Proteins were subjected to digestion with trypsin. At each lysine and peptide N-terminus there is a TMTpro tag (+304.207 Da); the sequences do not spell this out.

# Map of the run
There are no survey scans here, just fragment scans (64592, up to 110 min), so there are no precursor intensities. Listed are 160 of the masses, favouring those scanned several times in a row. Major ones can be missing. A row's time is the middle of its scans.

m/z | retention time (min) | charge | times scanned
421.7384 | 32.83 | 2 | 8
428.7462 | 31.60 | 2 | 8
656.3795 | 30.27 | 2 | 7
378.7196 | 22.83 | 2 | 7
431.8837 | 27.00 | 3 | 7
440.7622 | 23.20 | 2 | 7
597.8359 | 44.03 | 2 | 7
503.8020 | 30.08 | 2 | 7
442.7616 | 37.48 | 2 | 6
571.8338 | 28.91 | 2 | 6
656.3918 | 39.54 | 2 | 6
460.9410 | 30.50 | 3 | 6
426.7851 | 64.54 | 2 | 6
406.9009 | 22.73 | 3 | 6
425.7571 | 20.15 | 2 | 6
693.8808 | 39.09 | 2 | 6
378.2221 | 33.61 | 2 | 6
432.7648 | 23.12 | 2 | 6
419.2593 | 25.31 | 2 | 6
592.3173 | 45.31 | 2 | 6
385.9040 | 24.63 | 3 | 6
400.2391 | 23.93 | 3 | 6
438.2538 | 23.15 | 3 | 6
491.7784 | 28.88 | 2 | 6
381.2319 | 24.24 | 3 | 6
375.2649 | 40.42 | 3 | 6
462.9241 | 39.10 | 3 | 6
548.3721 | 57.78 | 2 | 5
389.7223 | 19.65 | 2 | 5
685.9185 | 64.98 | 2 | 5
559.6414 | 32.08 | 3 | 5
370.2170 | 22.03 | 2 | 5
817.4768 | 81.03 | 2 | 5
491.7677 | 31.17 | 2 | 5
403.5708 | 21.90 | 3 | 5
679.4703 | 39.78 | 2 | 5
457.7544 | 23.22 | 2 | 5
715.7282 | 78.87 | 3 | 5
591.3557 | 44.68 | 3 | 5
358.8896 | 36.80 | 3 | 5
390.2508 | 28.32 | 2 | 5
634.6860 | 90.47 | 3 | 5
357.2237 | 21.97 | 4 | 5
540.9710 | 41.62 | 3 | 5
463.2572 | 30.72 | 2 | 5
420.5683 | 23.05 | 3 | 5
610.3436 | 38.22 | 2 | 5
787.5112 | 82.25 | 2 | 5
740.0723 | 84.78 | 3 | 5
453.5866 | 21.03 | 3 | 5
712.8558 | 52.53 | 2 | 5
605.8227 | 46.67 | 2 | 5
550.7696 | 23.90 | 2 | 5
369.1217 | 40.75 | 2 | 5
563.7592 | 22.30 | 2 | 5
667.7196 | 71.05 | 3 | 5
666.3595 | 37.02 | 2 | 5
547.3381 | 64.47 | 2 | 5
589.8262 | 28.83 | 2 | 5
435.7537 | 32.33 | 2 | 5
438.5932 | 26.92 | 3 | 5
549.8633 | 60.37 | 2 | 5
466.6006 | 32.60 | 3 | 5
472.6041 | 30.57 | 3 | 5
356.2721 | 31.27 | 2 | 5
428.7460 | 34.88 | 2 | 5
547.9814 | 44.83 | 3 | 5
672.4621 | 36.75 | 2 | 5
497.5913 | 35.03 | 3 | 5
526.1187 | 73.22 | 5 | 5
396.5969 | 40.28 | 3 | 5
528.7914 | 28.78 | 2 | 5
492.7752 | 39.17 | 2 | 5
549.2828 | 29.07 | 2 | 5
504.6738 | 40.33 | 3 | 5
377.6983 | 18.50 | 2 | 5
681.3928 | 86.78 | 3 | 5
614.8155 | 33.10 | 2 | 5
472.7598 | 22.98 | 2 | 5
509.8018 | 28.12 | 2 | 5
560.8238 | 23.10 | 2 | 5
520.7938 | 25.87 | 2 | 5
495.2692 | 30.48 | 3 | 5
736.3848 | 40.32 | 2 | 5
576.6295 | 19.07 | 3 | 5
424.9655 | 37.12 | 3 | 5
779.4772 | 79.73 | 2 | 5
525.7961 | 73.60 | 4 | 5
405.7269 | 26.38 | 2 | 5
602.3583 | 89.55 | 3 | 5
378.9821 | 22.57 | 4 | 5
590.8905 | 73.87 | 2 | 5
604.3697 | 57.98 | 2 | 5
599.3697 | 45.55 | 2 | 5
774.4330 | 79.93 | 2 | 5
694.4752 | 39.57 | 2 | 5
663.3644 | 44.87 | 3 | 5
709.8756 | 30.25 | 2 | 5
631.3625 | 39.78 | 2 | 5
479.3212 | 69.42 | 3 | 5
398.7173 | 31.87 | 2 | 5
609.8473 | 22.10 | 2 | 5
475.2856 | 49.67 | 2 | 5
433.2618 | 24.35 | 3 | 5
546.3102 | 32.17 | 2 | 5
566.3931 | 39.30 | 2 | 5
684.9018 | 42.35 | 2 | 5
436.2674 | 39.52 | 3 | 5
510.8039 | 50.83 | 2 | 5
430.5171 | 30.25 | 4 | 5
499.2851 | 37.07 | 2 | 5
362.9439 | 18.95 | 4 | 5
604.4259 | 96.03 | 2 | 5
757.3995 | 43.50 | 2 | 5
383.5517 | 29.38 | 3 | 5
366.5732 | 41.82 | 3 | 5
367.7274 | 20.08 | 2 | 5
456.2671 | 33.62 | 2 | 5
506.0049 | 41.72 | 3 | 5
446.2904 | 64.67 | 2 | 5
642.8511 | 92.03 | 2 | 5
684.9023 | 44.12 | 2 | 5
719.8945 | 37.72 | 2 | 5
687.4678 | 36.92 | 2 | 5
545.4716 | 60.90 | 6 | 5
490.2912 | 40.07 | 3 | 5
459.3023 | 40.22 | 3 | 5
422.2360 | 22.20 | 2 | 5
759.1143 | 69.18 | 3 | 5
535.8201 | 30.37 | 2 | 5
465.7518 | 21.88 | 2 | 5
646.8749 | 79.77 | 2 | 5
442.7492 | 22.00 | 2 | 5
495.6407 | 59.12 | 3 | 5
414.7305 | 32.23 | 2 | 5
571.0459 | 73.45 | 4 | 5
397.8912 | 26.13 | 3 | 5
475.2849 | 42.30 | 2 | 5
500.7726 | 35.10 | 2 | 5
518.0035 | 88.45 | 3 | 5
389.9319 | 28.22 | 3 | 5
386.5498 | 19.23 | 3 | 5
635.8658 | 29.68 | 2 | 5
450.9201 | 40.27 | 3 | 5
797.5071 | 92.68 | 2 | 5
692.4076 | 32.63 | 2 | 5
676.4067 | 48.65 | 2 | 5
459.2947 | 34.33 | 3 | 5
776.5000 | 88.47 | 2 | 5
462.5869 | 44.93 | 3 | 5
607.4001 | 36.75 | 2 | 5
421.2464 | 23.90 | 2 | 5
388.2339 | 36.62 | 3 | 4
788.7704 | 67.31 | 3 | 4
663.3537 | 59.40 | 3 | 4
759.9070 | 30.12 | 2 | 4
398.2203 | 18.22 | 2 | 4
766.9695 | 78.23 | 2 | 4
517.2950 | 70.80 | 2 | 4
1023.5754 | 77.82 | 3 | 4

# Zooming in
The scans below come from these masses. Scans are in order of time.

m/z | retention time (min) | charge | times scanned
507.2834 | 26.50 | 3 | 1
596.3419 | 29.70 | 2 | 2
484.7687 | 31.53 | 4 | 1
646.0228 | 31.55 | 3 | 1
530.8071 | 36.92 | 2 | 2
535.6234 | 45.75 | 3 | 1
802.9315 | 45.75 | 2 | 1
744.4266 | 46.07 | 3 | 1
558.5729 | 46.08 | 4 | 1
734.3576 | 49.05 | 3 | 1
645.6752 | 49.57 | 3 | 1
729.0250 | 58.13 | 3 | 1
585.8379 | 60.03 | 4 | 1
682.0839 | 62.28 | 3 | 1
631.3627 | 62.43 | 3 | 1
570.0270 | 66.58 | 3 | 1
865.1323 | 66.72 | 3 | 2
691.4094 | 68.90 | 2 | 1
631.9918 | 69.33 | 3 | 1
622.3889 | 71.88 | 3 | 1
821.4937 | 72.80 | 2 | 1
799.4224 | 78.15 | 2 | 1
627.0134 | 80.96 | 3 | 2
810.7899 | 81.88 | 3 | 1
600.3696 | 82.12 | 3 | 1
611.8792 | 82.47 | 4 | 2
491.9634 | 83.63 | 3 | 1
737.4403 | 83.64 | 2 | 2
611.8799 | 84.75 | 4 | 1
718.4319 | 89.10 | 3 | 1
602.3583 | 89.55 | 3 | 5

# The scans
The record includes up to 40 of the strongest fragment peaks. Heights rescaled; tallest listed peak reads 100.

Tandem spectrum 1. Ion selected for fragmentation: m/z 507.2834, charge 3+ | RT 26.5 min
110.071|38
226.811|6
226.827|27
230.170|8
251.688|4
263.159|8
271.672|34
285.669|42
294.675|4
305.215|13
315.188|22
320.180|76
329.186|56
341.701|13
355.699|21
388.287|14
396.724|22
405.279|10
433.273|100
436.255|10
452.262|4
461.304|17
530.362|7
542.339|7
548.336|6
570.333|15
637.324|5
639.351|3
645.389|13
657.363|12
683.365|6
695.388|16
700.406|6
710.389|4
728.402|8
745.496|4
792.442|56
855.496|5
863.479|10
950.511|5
Interpreted peaks: 110.071 is immonium H | 285.669 is b2^2 | 305.215 is tag ion | 320.180 is b3-H2O^2 | 329.186 is b3^2 | 355.699 is b4-H2O^2 | 396.724 is y4^2 | 405.279 is a1 | 433.273 is b1 | 530.362 is internal-PK | 542.339 is a2 | 548.336 is internal-KD | 570.333 is b2 | 639.351 is b3-H2O | 645.389 is internal-PKD | 657.363 is b3 | 695.388 is y3 | 700.406 is a4 | 710.389 is b4-H2O | 728.402 is b4 | 792.442 is y4 | 863.479 is y5 | 950.511 is y6
ID: QHSAPKDE [0.99]

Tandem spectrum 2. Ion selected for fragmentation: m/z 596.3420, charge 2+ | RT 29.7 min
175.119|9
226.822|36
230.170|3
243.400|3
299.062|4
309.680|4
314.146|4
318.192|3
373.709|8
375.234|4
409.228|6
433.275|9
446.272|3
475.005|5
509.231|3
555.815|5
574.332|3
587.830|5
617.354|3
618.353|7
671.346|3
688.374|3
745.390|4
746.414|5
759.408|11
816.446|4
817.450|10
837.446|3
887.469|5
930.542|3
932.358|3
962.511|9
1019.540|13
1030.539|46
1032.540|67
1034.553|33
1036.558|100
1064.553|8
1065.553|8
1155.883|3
Interpreted peaks: 175.119 is y1 | 375.234 is y3 | 433.275 is b1 | 446.272 is y4 | 574.332 is y5 | 587.830 is precursor-NH3^2 | 618.353 is b3 | 671.346 is y6-NH3 | 688.374 is y6 | 746.414 is b4 | 759.408 is y7 | 817.450 is b5 | 930.542 is b6
ID: QANQALSR [0.99]

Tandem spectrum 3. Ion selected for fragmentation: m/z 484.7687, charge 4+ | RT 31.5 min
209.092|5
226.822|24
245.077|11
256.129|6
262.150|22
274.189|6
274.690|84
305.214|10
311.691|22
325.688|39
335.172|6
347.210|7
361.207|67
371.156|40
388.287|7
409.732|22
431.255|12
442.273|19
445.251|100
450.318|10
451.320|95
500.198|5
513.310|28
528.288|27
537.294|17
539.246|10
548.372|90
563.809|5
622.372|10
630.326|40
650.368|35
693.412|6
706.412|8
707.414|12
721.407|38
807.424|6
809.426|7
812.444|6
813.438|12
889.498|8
Interpreted peaks: 245.077 is internal-DE | 256.129 is internal-APS | 274.690 is y2^2 | 305.214 is tag ion | 325.688 is b3^2 | 361.207 is b4^2 | 371.156 is internal-PSAD | 409.732 is b5^2 | 442.273 is b1 | 445.251 is b6^2 | 451.320 is y1 | 500.198 is internal-PSADE | 513.310 is b2 | 528.288 is b8-H2O^2 | 537.294 is b8^2 | 539.246 is internal-PAPSAD | 548.372 is y2 | 563.809 is b9-H2O^2 | 622.372 is a3 | 630.326 is b10^2 | 650.368 is b3 | 693.412 is a4 | 721.407 is b4 | 889.498 is b6
ID: HAHAPAPSADEPK [0.99]

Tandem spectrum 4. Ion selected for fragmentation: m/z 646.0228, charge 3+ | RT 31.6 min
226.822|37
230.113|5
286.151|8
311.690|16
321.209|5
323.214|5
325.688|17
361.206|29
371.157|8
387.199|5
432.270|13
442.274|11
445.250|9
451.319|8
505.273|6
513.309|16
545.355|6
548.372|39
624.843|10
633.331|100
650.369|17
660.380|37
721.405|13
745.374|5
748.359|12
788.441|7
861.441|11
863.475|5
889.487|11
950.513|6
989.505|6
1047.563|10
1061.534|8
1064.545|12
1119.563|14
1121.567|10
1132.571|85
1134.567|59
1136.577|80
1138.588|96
Same neutral mass as scan 3, at another charge and at about the same time. Recurring here: that scan's b3, b3^2, b4, b4^2, b6, b6^2, y1 and y2.
Interpreted peaks: 325.688 is b3^2 | 361.206 is b4^2 | 371.157 is internal-PSAD | 442.274 is b1 | 445.250 is b6^2 | 451.319 is y1 | 513.309 is b2 | 548.372 is y2 | 650.369 is b3 | 721.405 is b4 | 863.475 is y5 | 889.487 is b6 | 950.513 is y6 | 1047.563 is y7
ID: HAHAPAPSADEPK [0.99]

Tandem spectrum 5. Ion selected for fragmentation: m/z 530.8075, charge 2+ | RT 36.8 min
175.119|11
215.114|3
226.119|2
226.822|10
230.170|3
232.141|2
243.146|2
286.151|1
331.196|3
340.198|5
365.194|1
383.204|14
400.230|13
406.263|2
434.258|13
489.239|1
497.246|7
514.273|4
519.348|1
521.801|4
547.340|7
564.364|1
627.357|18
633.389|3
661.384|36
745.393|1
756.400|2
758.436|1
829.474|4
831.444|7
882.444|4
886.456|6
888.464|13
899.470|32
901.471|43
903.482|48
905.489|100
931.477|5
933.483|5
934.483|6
Interpreted peaks: 175.119 is y1 | 215.114 is y2-NH3 | 226.119 is internal-PAG | 232.141 is y2 | 286.151 is y3-NH3 | 383.204 is y4-NH3 | 400.230 is y4 | 406.263 is a1 | 434.258 is b1 | 497.246 is y5-NH3 | 514.273 is y5 | 519.348 is a2 | 521.801 is precursor-H2O^2 | 547.340 is b2 | 627.357 is y6 | 633.389 is a3 | 661.384 is b3 | 758.436 is b4 | 829.474 is b5
ID: ELNPAGR [0.99]

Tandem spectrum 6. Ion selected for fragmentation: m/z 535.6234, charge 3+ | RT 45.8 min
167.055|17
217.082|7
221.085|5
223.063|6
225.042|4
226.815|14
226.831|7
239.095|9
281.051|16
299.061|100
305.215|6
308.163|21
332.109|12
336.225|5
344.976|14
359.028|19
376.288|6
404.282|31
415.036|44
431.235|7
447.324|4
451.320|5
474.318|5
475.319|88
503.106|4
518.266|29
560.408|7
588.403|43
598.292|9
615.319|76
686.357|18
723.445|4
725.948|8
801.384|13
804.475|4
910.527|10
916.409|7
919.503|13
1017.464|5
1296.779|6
Interpreted peaks: 217.082 is internal-TD | 305.215 is tag ion | 308.163 is y5^2 | 332.109 is internal-TDD | 376.288 is a1 | 404.282 is b1 | 431.235 is y3 | 447.324 is a2 | 475.319 is b2 | 518.266 is y4 | 560.408 is a3 | 588.403 is b3 | 598.292 is y5-NH3 | 615.319 is y5 | 686.357 is y6 | 801.384 is y7 | 804.475 is b5 | 916.409 is y8 | 919.503 is b6 | 1017.464 is y9
ID: VAITDDAPSQQR [0.99]

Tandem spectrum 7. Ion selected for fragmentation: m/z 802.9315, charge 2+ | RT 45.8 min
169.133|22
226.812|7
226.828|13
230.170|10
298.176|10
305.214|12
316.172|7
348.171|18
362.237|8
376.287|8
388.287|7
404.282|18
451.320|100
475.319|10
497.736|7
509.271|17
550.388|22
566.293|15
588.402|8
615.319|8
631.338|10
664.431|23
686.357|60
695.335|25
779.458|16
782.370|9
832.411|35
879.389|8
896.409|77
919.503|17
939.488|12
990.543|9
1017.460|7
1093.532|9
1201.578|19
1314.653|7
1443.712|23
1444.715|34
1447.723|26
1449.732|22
Same neutral mass as scan 6, in a different charge state and at about the same time. Shared peaks include that scan's b1, b2, b3, b6, y5, y6 and y9.
Interpreted peaks: 305.214 is tag ion | 376.287 is a1 | 404.282 is b1 | 475.319 is b2 | 588.402 is b3 | 615.319 is y5 | 686.357 is y6 | 919.503 is b6 | 990.543 is b7 | 1017.460 is y9 | 1201.578 is y11
ID: VAITDDAPSQQR [0.90]

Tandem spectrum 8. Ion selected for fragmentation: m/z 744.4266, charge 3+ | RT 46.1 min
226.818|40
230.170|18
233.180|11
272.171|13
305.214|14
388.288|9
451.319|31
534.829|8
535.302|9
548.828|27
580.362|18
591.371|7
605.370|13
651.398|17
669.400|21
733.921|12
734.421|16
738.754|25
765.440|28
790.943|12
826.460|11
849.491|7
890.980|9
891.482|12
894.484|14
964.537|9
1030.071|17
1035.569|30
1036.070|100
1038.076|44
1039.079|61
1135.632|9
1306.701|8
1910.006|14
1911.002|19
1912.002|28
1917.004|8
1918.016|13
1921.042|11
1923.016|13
Interpreted peaks: 305.214 is tag ion | 451.319 is y1 | 535.302 is b2 | 548.828 is b4^2 | 580.362 is y2 | 605.370 is b5^2 | 651.398 is y3 | 669.400 is b6^2 | 733.921 is b7^2 | 734.421 is b7^2 M+1 | 738.754 is precursor-NH3^3 | 765.440 is y4 | 790.943 is b8^2 | 826.460 is b9^2 | 890.980 is b10^2 | 891.482 is b10^2 M+1 | 894.484 is y5 | 1135.632 is y7
ID: TEKELQENAEK [0.99]

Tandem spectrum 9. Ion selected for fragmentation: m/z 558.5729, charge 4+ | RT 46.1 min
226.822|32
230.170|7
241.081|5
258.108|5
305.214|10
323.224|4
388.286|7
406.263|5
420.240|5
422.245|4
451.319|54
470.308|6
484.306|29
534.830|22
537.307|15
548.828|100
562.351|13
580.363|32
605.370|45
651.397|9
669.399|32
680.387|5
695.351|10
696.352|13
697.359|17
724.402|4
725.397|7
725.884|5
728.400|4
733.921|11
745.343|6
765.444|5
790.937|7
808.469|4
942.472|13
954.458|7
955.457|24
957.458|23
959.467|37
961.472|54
Same neutral mass as scan 8, at another charge and at about the same time. The peaks in common include scan 8's b5^2, b6^2, b7^2, b8^2, y1, y2, y3 and y4.
Interpreted peaks: 258.108 is internal-QE | 305.214 is tag ion | 406.263 is b1 | 451.319 is y1 | 484.306 is b3^2 | 548.828 is b4^2 | 562.351 is y2-H2O | 580.363 is y2 | 605.370 is b5^2 | 651.397 is y3 | 669.399 is b6^2 | 733.921 is b7^2 | 765.444 is y4 | 790.937 is b8^2
ID: TEKELQENAEK [0.99]

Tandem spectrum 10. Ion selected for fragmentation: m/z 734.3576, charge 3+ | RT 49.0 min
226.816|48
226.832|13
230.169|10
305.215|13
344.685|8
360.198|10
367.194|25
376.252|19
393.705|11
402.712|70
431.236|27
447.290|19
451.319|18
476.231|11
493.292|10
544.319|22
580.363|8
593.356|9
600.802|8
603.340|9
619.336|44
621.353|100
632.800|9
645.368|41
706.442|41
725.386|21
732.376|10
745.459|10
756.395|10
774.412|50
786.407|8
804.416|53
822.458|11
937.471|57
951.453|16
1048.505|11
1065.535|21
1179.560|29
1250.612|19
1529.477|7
Interpreted peaks: 305.215 is tag ion | 360.198 is y3 | 376.252 is b1 | 431.236 is y4 | 447.290 is b2 | 544.319 is y5 | 619.336 is b4 | 645.368 is y6 | 756.395 is y7-H2O | 774.412 is y7 | 786.407 is b6-H2O | 804.416 is b6 | 937.471 is y8 | 951.453 is b7 | 1048.505 is y9-NH3 | 1065.535 is y9 | 1250.612 is y11
ID: AAGDNAM(ox)ANQYETLANAR [0.99]

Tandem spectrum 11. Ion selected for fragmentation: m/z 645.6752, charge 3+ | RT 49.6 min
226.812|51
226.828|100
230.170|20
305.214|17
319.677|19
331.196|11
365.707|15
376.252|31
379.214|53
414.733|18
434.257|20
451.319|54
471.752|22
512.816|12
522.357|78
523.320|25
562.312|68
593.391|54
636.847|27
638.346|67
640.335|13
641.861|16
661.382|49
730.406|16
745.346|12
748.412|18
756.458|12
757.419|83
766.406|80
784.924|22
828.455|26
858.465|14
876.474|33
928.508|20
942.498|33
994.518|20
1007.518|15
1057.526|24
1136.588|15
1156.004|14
Interpreted peaks: 305.214 is tag ion | 434.257 is b1 | 451.319 is y1 | 522.357 is y2 | 562.312 is b2 | 593.391 is y3 | 661.382 is b3 | 730.406 is b4-H2O | 748.412 is b4 | 756.458 is y4 | 858.465 is b5-H2O | 876.474 is b5 | 928.508 is y6 | 1007.518 is b6
ID: EQVSQMN(deam)GYAAK [0.90]

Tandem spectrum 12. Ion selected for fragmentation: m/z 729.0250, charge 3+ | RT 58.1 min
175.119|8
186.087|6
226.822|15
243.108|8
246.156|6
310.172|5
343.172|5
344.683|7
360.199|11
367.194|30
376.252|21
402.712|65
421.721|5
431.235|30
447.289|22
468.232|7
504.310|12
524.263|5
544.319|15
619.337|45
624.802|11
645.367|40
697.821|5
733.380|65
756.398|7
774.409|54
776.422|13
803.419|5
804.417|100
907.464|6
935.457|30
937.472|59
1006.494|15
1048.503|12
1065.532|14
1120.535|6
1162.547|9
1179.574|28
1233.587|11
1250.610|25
Against scan 10, the neutral mass is about 16.00 Da lighter. Shared peaks include scan 10's y3, y4, y5, y6, y7, y8, y9 and y11. Shifted by that mass: that scan's b7 to 935.457.
Interpreted peaks: 175.119 is y1 | 186.087 is internal-NA | 243.108 is internal-NQ | 246.156 is y2 | 343.172 is y3-NH3 | 360.199 is y3 | 376.252 is b1 | 431.235 is y4 | 447.289 is b2 | 504.310 is b3 | 524.263 is y9-H2O^2 | 544.319 is y5 | 619.337 is b4 | 645.367 is y6 | 733.380 is b5 | 756.398 is y7-H2O | 774.409 is y7 | 776.422 is a6 | 804.417 is b6 | 907.464 is a7 | 935.457 is b7 | 937.472 is y8 | 1006.494 is b8 | 1048.503 is y9-NH3 | 1065.532 is y9 | 1120.535 is b9 | 1162.547 is y10-NH3 | 1179.574 is y10 | 1233.587 is y11-NH3 | 1250.610 is y11
ID: AAGDNAMANQYETLANAR [0.99]

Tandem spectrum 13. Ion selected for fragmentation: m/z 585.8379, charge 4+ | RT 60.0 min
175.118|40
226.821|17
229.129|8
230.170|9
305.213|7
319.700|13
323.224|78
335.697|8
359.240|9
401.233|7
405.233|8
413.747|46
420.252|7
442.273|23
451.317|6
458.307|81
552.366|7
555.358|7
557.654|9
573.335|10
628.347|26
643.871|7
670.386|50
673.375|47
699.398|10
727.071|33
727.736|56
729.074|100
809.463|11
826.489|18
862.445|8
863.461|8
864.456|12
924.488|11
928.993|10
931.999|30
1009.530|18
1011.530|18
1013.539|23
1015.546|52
Interpreted peaks: nothing assigned
ID: unassigned

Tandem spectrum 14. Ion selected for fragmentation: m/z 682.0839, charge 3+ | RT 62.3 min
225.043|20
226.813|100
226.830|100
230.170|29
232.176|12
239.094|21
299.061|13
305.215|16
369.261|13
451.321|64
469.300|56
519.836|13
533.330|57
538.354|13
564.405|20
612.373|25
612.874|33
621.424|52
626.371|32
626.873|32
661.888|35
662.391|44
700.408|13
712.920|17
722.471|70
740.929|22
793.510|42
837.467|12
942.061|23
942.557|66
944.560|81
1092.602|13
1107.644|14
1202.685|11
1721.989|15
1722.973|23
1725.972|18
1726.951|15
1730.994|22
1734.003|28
Interpreted peaks: 305.215 is tag ion | 369.261 is b1^2 | 451.321 is y1 | 469.300 is b3^2 | 533.330 is b4^2 | 564.405 is y2 | 621.424 is y3 | 626.371 is b5^2 | 626.873 is b5^2 M+1 | 661.888 is b6^2 | 662.391 is b6^2 M+1 | 722.471 is y4 | 740.929 is b8^2 | 793.510 is y5 | 1107.644 is y7
ID: KAEQWATGLK [0.99]

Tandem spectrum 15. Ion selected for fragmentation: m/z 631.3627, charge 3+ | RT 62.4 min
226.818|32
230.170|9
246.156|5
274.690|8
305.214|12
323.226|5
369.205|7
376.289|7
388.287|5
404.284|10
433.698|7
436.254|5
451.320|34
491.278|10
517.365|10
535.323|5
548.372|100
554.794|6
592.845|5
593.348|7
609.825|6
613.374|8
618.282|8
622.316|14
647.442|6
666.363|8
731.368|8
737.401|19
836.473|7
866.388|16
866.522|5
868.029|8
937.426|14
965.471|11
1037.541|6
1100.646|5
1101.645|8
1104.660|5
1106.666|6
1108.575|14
Interpreted peaks: 274.690 is y2^2 | 305.214 is tag ion | 436.254 is b1 | 451.320 is y1 | 535.323 is b2 | 548.372 is y2 | 647.442 is y3 | 666.363 is b3 | 737.401 is b4 | 836.473 is b5 | 1037.541 is b7 | 1108.575 is b8
ID: MVMAVSNAHVPK [0.99]

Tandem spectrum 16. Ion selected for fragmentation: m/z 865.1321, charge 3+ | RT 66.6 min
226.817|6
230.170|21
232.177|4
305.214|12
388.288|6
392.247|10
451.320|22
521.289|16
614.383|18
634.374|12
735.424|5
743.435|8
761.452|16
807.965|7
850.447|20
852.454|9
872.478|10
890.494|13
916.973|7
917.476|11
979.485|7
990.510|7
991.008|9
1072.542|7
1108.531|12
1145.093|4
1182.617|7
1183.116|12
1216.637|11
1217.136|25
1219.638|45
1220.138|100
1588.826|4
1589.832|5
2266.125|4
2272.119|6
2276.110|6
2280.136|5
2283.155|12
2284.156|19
Interpreted peaks: 305.214 is tag ion | 392.247 is b1 | 451.320 is y1 | 521.289 is b2 | 614.383 is y2 | 634.374 is b3 | 735.424 is b4 | 743.435 is y6^2 | 761.452 is y3 | 850.447 is b5 | 852.454 is b9^2 | 872.478 is y8^2 | 890.494 is y4 | 916.973 is b10^2 | 917.476 is b10^2 M+1 | 979.485 is b6 | 990.510 is b11^2 | 991.008 is b11^2 M+1 | 1108.531 is b7
ID: SEITDEEYKEFYK [0.99]

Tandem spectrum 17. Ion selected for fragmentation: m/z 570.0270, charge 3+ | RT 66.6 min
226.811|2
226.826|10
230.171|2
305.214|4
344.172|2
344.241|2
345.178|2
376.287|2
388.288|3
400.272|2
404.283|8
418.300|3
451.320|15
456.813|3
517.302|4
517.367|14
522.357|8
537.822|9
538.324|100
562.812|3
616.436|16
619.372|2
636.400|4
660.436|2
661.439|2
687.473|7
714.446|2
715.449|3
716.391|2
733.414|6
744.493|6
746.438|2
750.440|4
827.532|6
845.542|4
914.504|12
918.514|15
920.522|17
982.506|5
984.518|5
Interpreted peaks: 305.214 is tag ion | 376.287 is a1 | 404.283 is b1 | 451.320 is y1 | 517.367 is b2 | 522.357 is y2 | 616.436 is b3 | 619.372 is y3-NH3 | 636.400 is y3 | 687.473 is b4 | 733.414 is y4-NH3 | 744.493 is b5 | 750.440 is y4 | 827.532 is b6-H2O | 845.542 is b6
ID: VLVAGTLNNAK [0.99]

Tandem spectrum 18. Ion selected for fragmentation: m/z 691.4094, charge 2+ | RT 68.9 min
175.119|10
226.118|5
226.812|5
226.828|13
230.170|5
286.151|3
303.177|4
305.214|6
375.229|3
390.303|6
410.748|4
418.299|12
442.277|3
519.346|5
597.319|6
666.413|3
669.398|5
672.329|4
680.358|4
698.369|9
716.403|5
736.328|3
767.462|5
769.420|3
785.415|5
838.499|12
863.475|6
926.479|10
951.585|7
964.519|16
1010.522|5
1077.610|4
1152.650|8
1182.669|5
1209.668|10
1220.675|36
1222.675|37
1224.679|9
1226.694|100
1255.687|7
Interpreted peaks: 175.119 is y1 | 286.151 is y2-NH3 | 303.177 is y2 | 305.214 is tag ion | 390.303 is a1 | 418.299 is b1 | 519.346 is b2 | 666.413 is b3 | 716.403 is y6 | 767.462 is b4 | 838.499 is b5 | 863.475 is y7 | 951.585 is b6 | 964.519 is y8
ID: LTFTALQQR [0.99]

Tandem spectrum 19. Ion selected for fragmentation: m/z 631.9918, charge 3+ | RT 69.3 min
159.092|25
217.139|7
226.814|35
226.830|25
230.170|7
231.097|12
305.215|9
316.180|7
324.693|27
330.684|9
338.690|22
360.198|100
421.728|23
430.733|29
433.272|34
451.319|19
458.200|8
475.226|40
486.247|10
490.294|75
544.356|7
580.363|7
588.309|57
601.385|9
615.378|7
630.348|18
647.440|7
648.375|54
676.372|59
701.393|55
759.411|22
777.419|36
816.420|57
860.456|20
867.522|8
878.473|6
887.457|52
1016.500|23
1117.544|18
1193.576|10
Interpreted peaks: 159.092 is immonium W | 231.097 is internal-TE | 305.215 is tag ion | 360.198 is y3 | 433.272 is b1 | 458.200 is y4-NH3 | 475.226 is y4 | 490.294 is b2 | 588.309 is y5 | 648.375 is a3 | 676.372 is b3 | 701.393 is y6 | 759.411 is b4-H2O | 777.419 is b4 | 816.420 is y7 | 860.456 is b5-H2O | 878.473 is b5 | 887.457 is y8 | 1016.500 is y9 | 1117.544 is y10 | 1193.576 is b8
ID: QGWTTEADLLDGQR [0.99]

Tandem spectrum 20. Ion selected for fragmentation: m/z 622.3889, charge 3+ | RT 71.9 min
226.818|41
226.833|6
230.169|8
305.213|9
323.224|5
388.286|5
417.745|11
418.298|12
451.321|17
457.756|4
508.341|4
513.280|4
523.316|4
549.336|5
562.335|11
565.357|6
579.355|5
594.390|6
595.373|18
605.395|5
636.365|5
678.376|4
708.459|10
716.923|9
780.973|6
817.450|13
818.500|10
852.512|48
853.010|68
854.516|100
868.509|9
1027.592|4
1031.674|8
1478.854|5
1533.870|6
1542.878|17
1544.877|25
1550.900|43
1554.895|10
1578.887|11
Interpreted peaks: 305.213 is tag ion | 417.745 is b4^2 | 418.298 is b1 | 451.321 is y1 | 457.756 is b5-NH3^2 | 549.336 is b2 | 579.355 is b7^2 | 594.390 is y8^2 | 595.373 is y3 | 678.376 is b3 | 708.459 is y4 | 817.450 is b4-NH3 | 1027.592 is b6-NH3 | 1031.674 is y7
ID: LMERPILIGSK [0.99]

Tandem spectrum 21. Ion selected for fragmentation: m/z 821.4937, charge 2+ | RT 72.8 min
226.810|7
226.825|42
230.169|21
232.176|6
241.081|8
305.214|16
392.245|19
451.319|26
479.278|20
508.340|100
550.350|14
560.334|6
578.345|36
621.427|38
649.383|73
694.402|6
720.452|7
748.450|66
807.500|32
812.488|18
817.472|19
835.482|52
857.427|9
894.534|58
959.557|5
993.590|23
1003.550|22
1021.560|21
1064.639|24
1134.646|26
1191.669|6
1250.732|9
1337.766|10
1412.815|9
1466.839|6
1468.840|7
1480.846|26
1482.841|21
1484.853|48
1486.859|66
Interpreted peaks: 305.214 is tag ion | 392.245 is b1 | 451.319 is y1 | 479.278 is b2 | 508.340 is y2 | 550.350 is a3 | 560.334 is b3-H2O | 578.345 is b3 | 621.427 is y3 | 649.383 is b4 | 720.452 is a5 | 748.450 is b5 | 807.500 is y4 | 812.488 is precursor-H2O^2 | 817.472 is b6-H2O | 835.482 is b6 | 894.534 is y5 | 1003.550 is b7-H2O | 1021.560 is b7 | 1064.639 is y7 | 1134.646 is b8 | 1191.669 is b9 | 1250.732 is y9
ID: SSVAVSWIGK [0.99]

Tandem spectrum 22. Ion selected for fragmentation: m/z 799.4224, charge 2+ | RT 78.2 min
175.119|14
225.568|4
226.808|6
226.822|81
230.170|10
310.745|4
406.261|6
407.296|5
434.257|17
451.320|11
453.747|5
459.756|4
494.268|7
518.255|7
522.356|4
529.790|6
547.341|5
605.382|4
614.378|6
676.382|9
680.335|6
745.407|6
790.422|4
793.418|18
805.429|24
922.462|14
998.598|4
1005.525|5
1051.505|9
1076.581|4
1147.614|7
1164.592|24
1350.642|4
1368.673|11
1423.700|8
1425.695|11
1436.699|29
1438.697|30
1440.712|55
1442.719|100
Interpreted peaks: 175.119 is y1 | 406.261 is a1 | 434.257 is b1 | 547.341 is b2 | 676.382 is b3 | 680.335 is y6 | 790.422 is precursor-H2O^2 | 793.418 is y7 | 805.429 is b4 | 922.462 is y8 | 1051.505 is y9 | 1076.581 is b7 | 1147.614 is b8 | 1164.592 is y10
ID: Q(deam)IEEISAAFER [0.99]

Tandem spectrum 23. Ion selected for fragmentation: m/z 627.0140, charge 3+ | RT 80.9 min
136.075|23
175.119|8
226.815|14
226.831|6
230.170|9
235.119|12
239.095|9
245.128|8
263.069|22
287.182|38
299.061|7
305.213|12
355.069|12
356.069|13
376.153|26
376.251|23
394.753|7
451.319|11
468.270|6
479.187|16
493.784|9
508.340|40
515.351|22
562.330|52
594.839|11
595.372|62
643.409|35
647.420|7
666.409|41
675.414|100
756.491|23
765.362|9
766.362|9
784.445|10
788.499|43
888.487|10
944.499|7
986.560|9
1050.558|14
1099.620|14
Interpreted peaks: 136.075 is immonium Y | 263.069 is internal-M(ox)D | 305.213 is tag ion | 376.153 is internal-LM(ox)D | 376.251 is b1 | 451.319 is y1 | 508.340 is y2 | 562.330 is b2 | 595.372 is y3 | 647.420 is a3 | 666.409 is y4 | 675.414 is b3 | 788.499 is b4 | 944.499 is y6 | 986.560 is b6-CH4SO | 1050.558 is b6
ID: AWILM(ox)DYASGK [0.99]

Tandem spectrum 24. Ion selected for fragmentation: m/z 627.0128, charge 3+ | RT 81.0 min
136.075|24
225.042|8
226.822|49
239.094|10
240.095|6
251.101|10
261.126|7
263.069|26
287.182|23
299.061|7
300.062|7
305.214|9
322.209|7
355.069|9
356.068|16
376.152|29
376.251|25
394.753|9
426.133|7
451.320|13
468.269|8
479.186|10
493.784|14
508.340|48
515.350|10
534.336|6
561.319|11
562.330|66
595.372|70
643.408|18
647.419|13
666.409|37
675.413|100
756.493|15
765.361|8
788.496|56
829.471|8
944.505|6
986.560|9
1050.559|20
Same precursor as scan 23 and at about the same time. Recurring here: that scan's b3, b4, b6, y1, y2, y3, y4 and y6.
Interpreted peaks: 136.075 is immonium Y | 261.126 is internal-LM(ox) | 263.069 is internal-M(ox)D | 305.214 is tag ion | 376.152 is internal-LM(ox)D | 376.251 is b1 | 426.133 is internal-M(ox)DY | 451.320 is y1 | 508.340 is y2 | 534.336 is a2 | 562.330 is b2 | 595.372 is y3 | 647.419 is a3 | 666.409 is y4 | 675.413 is b3 | 788.496 is b4 | 829.471 is y5 | 944.505 is y6 | 986.560 is b6-CH4SO | 1050.559 is b6
ID: AWILM(ox)DYASGK [0.99]

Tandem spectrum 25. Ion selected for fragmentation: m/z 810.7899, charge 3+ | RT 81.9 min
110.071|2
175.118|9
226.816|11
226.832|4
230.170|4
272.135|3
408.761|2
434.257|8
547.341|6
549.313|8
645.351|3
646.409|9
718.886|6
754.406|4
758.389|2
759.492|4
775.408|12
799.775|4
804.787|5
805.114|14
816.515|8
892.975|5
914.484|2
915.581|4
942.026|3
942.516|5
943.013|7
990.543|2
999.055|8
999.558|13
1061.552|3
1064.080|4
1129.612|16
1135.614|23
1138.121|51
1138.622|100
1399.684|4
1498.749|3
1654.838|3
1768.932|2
Interpreted peaks: 110.071 is immonium H | 175.118 is y1 | 272.135 is y2-NH3 | 434.257 is b1 | 547.341 is b2 | 549.313 is y4 | 646.409 is b3 | 758.389 is y12^2 | 759.492 is b4 | 775.408 is y6 | 804.787 is precursor-H2O^3 | 805.114 is precursor-NH3^3 | 816.515 is b5 | 892.975 is y15^2 | 914.484 is y7-NH3 | 915.581 is b6 | 942.516 is y16^2 | 943.013 is y16^2 M+1 | 990.543 is y17-NH3^2 | 999.055 is y17^2 | 999.558 is y17^2 M+1 | 1061.552 is y8-NH3 | 1399.684 is y11-NH3 | 1498.749 is y12-NH3 | 1654.838 is y14-NH3
ID: ELVLGVVSHNFRPEFINR [0.99]

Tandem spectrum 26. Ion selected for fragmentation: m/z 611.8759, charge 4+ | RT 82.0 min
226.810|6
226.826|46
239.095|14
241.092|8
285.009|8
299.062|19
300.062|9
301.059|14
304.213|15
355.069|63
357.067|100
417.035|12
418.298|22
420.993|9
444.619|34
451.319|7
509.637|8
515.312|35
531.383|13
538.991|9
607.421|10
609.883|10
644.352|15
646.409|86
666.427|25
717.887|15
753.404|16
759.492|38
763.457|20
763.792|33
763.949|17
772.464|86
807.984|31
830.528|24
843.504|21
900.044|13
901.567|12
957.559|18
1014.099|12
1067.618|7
Interpreted peaks: 304.213 is y2^2 | 418.298 is b1 | 444.619 is y8^3 | 515.312 is y10^3 | 531.383 is b2 | 538.991 is y11^3 | 607.421 is y2 | 609.883 is y7^2 | 646.409 is b3 | 666.427 is y8^2 | 759.492 is b4 | 763.457 is y10-H2O^2 | 763.949 is y10-NH3^2 | 772.464 is y10^2 | 807.984 is y11^2 | 830.528 is b5 | 843.504 is y12^2 | 900.044 is y13^2 | 901.567 is b6 | 957.559 is y14^2 | 1014.099 is y15^2
ID: LLDLAAPDIIVRNEKR [0.99]

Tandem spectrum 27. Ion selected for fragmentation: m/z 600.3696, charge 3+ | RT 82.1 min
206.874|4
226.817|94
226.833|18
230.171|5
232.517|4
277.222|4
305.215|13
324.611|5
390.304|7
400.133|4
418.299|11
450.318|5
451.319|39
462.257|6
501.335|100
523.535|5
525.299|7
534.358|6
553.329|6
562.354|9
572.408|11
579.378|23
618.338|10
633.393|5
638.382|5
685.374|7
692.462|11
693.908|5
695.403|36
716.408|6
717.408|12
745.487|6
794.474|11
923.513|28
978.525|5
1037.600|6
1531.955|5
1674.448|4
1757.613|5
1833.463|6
Interpreted peaks: 305.215 is tag ion | 451.319 is y1 | 525.299 is b2 | 562.354 is y2-NH3 | 579.378 is y2 | 638.382 is b3 | 692.462 is y3 | 695.403 is b4 | 745.487 is y4-H2O | 794.474 is b5 | 923.513 is b6
ID: YGLGVELALQK [0.99]

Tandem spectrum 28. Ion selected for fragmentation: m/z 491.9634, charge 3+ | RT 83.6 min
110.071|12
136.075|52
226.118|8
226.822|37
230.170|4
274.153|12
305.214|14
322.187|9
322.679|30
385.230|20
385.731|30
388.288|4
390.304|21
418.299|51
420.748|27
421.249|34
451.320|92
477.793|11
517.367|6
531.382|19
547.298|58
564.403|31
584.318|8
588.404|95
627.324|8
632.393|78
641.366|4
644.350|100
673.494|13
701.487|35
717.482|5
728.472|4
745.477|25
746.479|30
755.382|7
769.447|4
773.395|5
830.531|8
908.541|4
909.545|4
Interpreted peaks: 226.118 is internal-PQ | 274.153 is y4^2 | 305.214 is tag ion | 322.187 is y2 | 322.679 is y5^2 | 390.304 is a1 | 418.299 is b1 | 531.382 is b2 | 547.298 is y4 | 588.404 is b3 | 627.324 is y5-NH3 | 644.350 is y5 | 673.494 is a4 | 701.487 is b4 | 755.382 is y6-H2O | 773.395 is y6 | 830.531 is b5
ID: LLGLEPPQFR [0.99]

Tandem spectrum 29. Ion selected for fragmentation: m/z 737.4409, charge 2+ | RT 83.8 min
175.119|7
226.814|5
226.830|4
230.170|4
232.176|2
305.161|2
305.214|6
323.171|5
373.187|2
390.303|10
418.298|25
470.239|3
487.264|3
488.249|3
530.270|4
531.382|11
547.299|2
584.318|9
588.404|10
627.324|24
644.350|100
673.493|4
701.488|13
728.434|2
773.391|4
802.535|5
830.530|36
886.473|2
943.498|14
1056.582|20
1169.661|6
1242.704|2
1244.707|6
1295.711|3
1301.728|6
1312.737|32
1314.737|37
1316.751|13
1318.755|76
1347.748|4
Same neutral mass as scan 28, in a different charge state and at about the same time. Shared peaks include scan 28's b1, b2, b3, b4, b5, y4, y5 and y6.
Interpreted peaks: 175.119 is y1 | 305.161 is y2-NH3 | 305.214 is tag ion | 323.171 is internal-PPQ | 373.187 is internal-PQF | 390.303 is a1 | 418.298 is b1 | 470.239 is internal-PPQF | 530.270 is y4-NH3 | 531.382 is b2 | 547.299 is y4 | 588.404 is b3 | 627.324 is y5-NH3 | 644.350 is y5 | 673.493 is a4 | 701.488 is b4 | 728.434 is precursor-H2O^2 | 773.391 is y6 | 802.535 is a5 | 830.530 is b5 | 886.473 is y7 | 943.498 is y8 | 1056.582 is y9
ID: LLGLEPPQFR [0.99]

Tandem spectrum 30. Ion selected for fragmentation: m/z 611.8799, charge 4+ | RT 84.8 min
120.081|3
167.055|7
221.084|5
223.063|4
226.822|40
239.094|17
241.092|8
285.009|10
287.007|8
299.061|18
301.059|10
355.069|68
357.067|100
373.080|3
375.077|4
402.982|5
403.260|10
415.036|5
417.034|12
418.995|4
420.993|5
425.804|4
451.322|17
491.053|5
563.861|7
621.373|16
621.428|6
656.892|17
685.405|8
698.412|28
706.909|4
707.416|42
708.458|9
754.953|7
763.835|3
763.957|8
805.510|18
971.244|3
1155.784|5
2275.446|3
Interpreted peaks: 120.081 is immonium F | 403.260 is y5^2 | 425.804 is b2^2 | 451.322 is y1 | 563.861 is b4^2 | 621.373 is b5^2 | 621.428 is y3 | 656.892 is b6^2 | 698.412 is b7-H2O^2 | 707.416 is b7^2 | 708.458 is y4 | 754.953 is b8-H2O^2 | 763.957 is b8^2 | 805.510 is y5
ID: KLFEDATLIPSGLK [0.99]

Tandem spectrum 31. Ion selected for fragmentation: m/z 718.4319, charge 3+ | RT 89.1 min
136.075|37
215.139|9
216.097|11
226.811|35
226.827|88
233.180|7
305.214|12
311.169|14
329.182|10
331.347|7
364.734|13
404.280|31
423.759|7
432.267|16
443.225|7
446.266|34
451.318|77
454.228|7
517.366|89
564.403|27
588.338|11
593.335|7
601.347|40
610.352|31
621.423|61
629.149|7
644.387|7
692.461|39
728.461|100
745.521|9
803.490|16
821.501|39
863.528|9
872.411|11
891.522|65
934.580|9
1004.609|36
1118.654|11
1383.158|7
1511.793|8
Interpreted peaks: 136.075 is immonium Y | 215.139 is internal-TL | 216.097 is internal-NT | 305.214 is tag ion | 311.169 is internal-LNT-H2O | 329.182 is internal-LNT | 404.280 is b1 | 451.318 is y1 | 517.366 is b2 | 564.403 is y2 | 621.423 is y3 | 692.461 is y4 | 728.461 is b4 | 803.490 is y5-H2O | 821.501 is y5 | 863.528 is a5 | 891.522 is b5 | 934.580 is y6 | 1004.609 is b6 | 1118.654 is b7
ID: VLPNYLNTLEAGLK [0.99]

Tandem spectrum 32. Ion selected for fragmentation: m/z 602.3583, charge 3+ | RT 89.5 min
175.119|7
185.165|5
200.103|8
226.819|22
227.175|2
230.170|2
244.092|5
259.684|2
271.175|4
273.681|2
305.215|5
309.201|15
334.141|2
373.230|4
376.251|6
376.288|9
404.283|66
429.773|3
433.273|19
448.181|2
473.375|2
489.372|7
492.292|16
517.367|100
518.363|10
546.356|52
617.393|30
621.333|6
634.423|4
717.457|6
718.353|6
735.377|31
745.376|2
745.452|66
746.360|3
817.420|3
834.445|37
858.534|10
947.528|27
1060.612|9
Interpreted peaks: 175.119 is y1 | 200.103 is internal-AQ | 227.175 is internal-IL | 244.092 is internal-NE | 271.175 is y2-NH3 | 305.215 is tag ion | 334.141 is internal-EGF | 376.251 is b1 | 433.273 is b2 | 448.181 is internal-NEGF | 492.292 is y4 | 518.363 is a3 | 546.356 is b3 | 617.393 is b4 | 621.333 is y5 | 717.457 is a5 | 718.353 is y6-NH3 | 735.377 is y6 | 745.452 is b5 | 817.420 is y7-NH3 | 834.445 is y7 | 858.534 is b6 | 947.528 is y8 | 1060.612 is y9
ID: AGIAQILVNEGFIR [0.99]

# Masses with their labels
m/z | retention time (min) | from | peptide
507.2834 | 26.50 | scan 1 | QHSAPKDE
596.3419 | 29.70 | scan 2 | QANQALSR
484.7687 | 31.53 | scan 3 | HAHAPAPSADEPK
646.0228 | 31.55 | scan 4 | HAHAPAPSADEPK
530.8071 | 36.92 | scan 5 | ELNPAGR
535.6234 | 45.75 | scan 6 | VAITDDAPSQQR
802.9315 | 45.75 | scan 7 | VAITDDAPSQQR
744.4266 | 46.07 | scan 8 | TEKELQENAEK
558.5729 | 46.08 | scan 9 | TEKELQENAEK
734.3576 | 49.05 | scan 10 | AAGDNAM(ox)ANQYETLANAR
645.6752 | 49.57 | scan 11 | EQVSQMN(deam)GYAAK
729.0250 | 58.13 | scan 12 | AAGDNAMANQYETLANAR
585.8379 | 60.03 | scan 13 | unknown
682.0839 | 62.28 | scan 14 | KAEQWATGLK
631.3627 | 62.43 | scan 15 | MVMAVSNAHVPK
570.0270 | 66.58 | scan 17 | VLVAGTLNNAK
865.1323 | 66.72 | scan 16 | SEITDEEYKEFYK
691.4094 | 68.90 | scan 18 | LTFTALQQR
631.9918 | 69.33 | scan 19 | QGWTTEADLLDGQR
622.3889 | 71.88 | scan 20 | LMERPILIGSK
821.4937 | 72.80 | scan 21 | SSVAVSWIGK
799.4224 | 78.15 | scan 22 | Q(deam)IEEISAAFER
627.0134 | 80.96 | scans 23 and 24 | AWILM(ox)DYASGK
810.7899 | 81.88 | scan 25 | ELVLGVVSHNFRPEFINR
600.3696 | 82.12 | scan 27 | YGLGVELALQK
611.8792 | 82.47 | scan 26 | LLDLAAPDIIVRNEKR
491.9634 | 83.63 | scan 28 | LLGLEPPQFR
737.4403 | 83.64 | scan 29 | LLGLEPPQFR
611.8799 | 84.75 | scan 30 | KLFEDATLIPSGLK
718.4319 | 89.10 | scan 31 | VLPNYLNTLEAGLK
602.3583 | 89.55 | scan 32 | AGIAQILVNEGFIR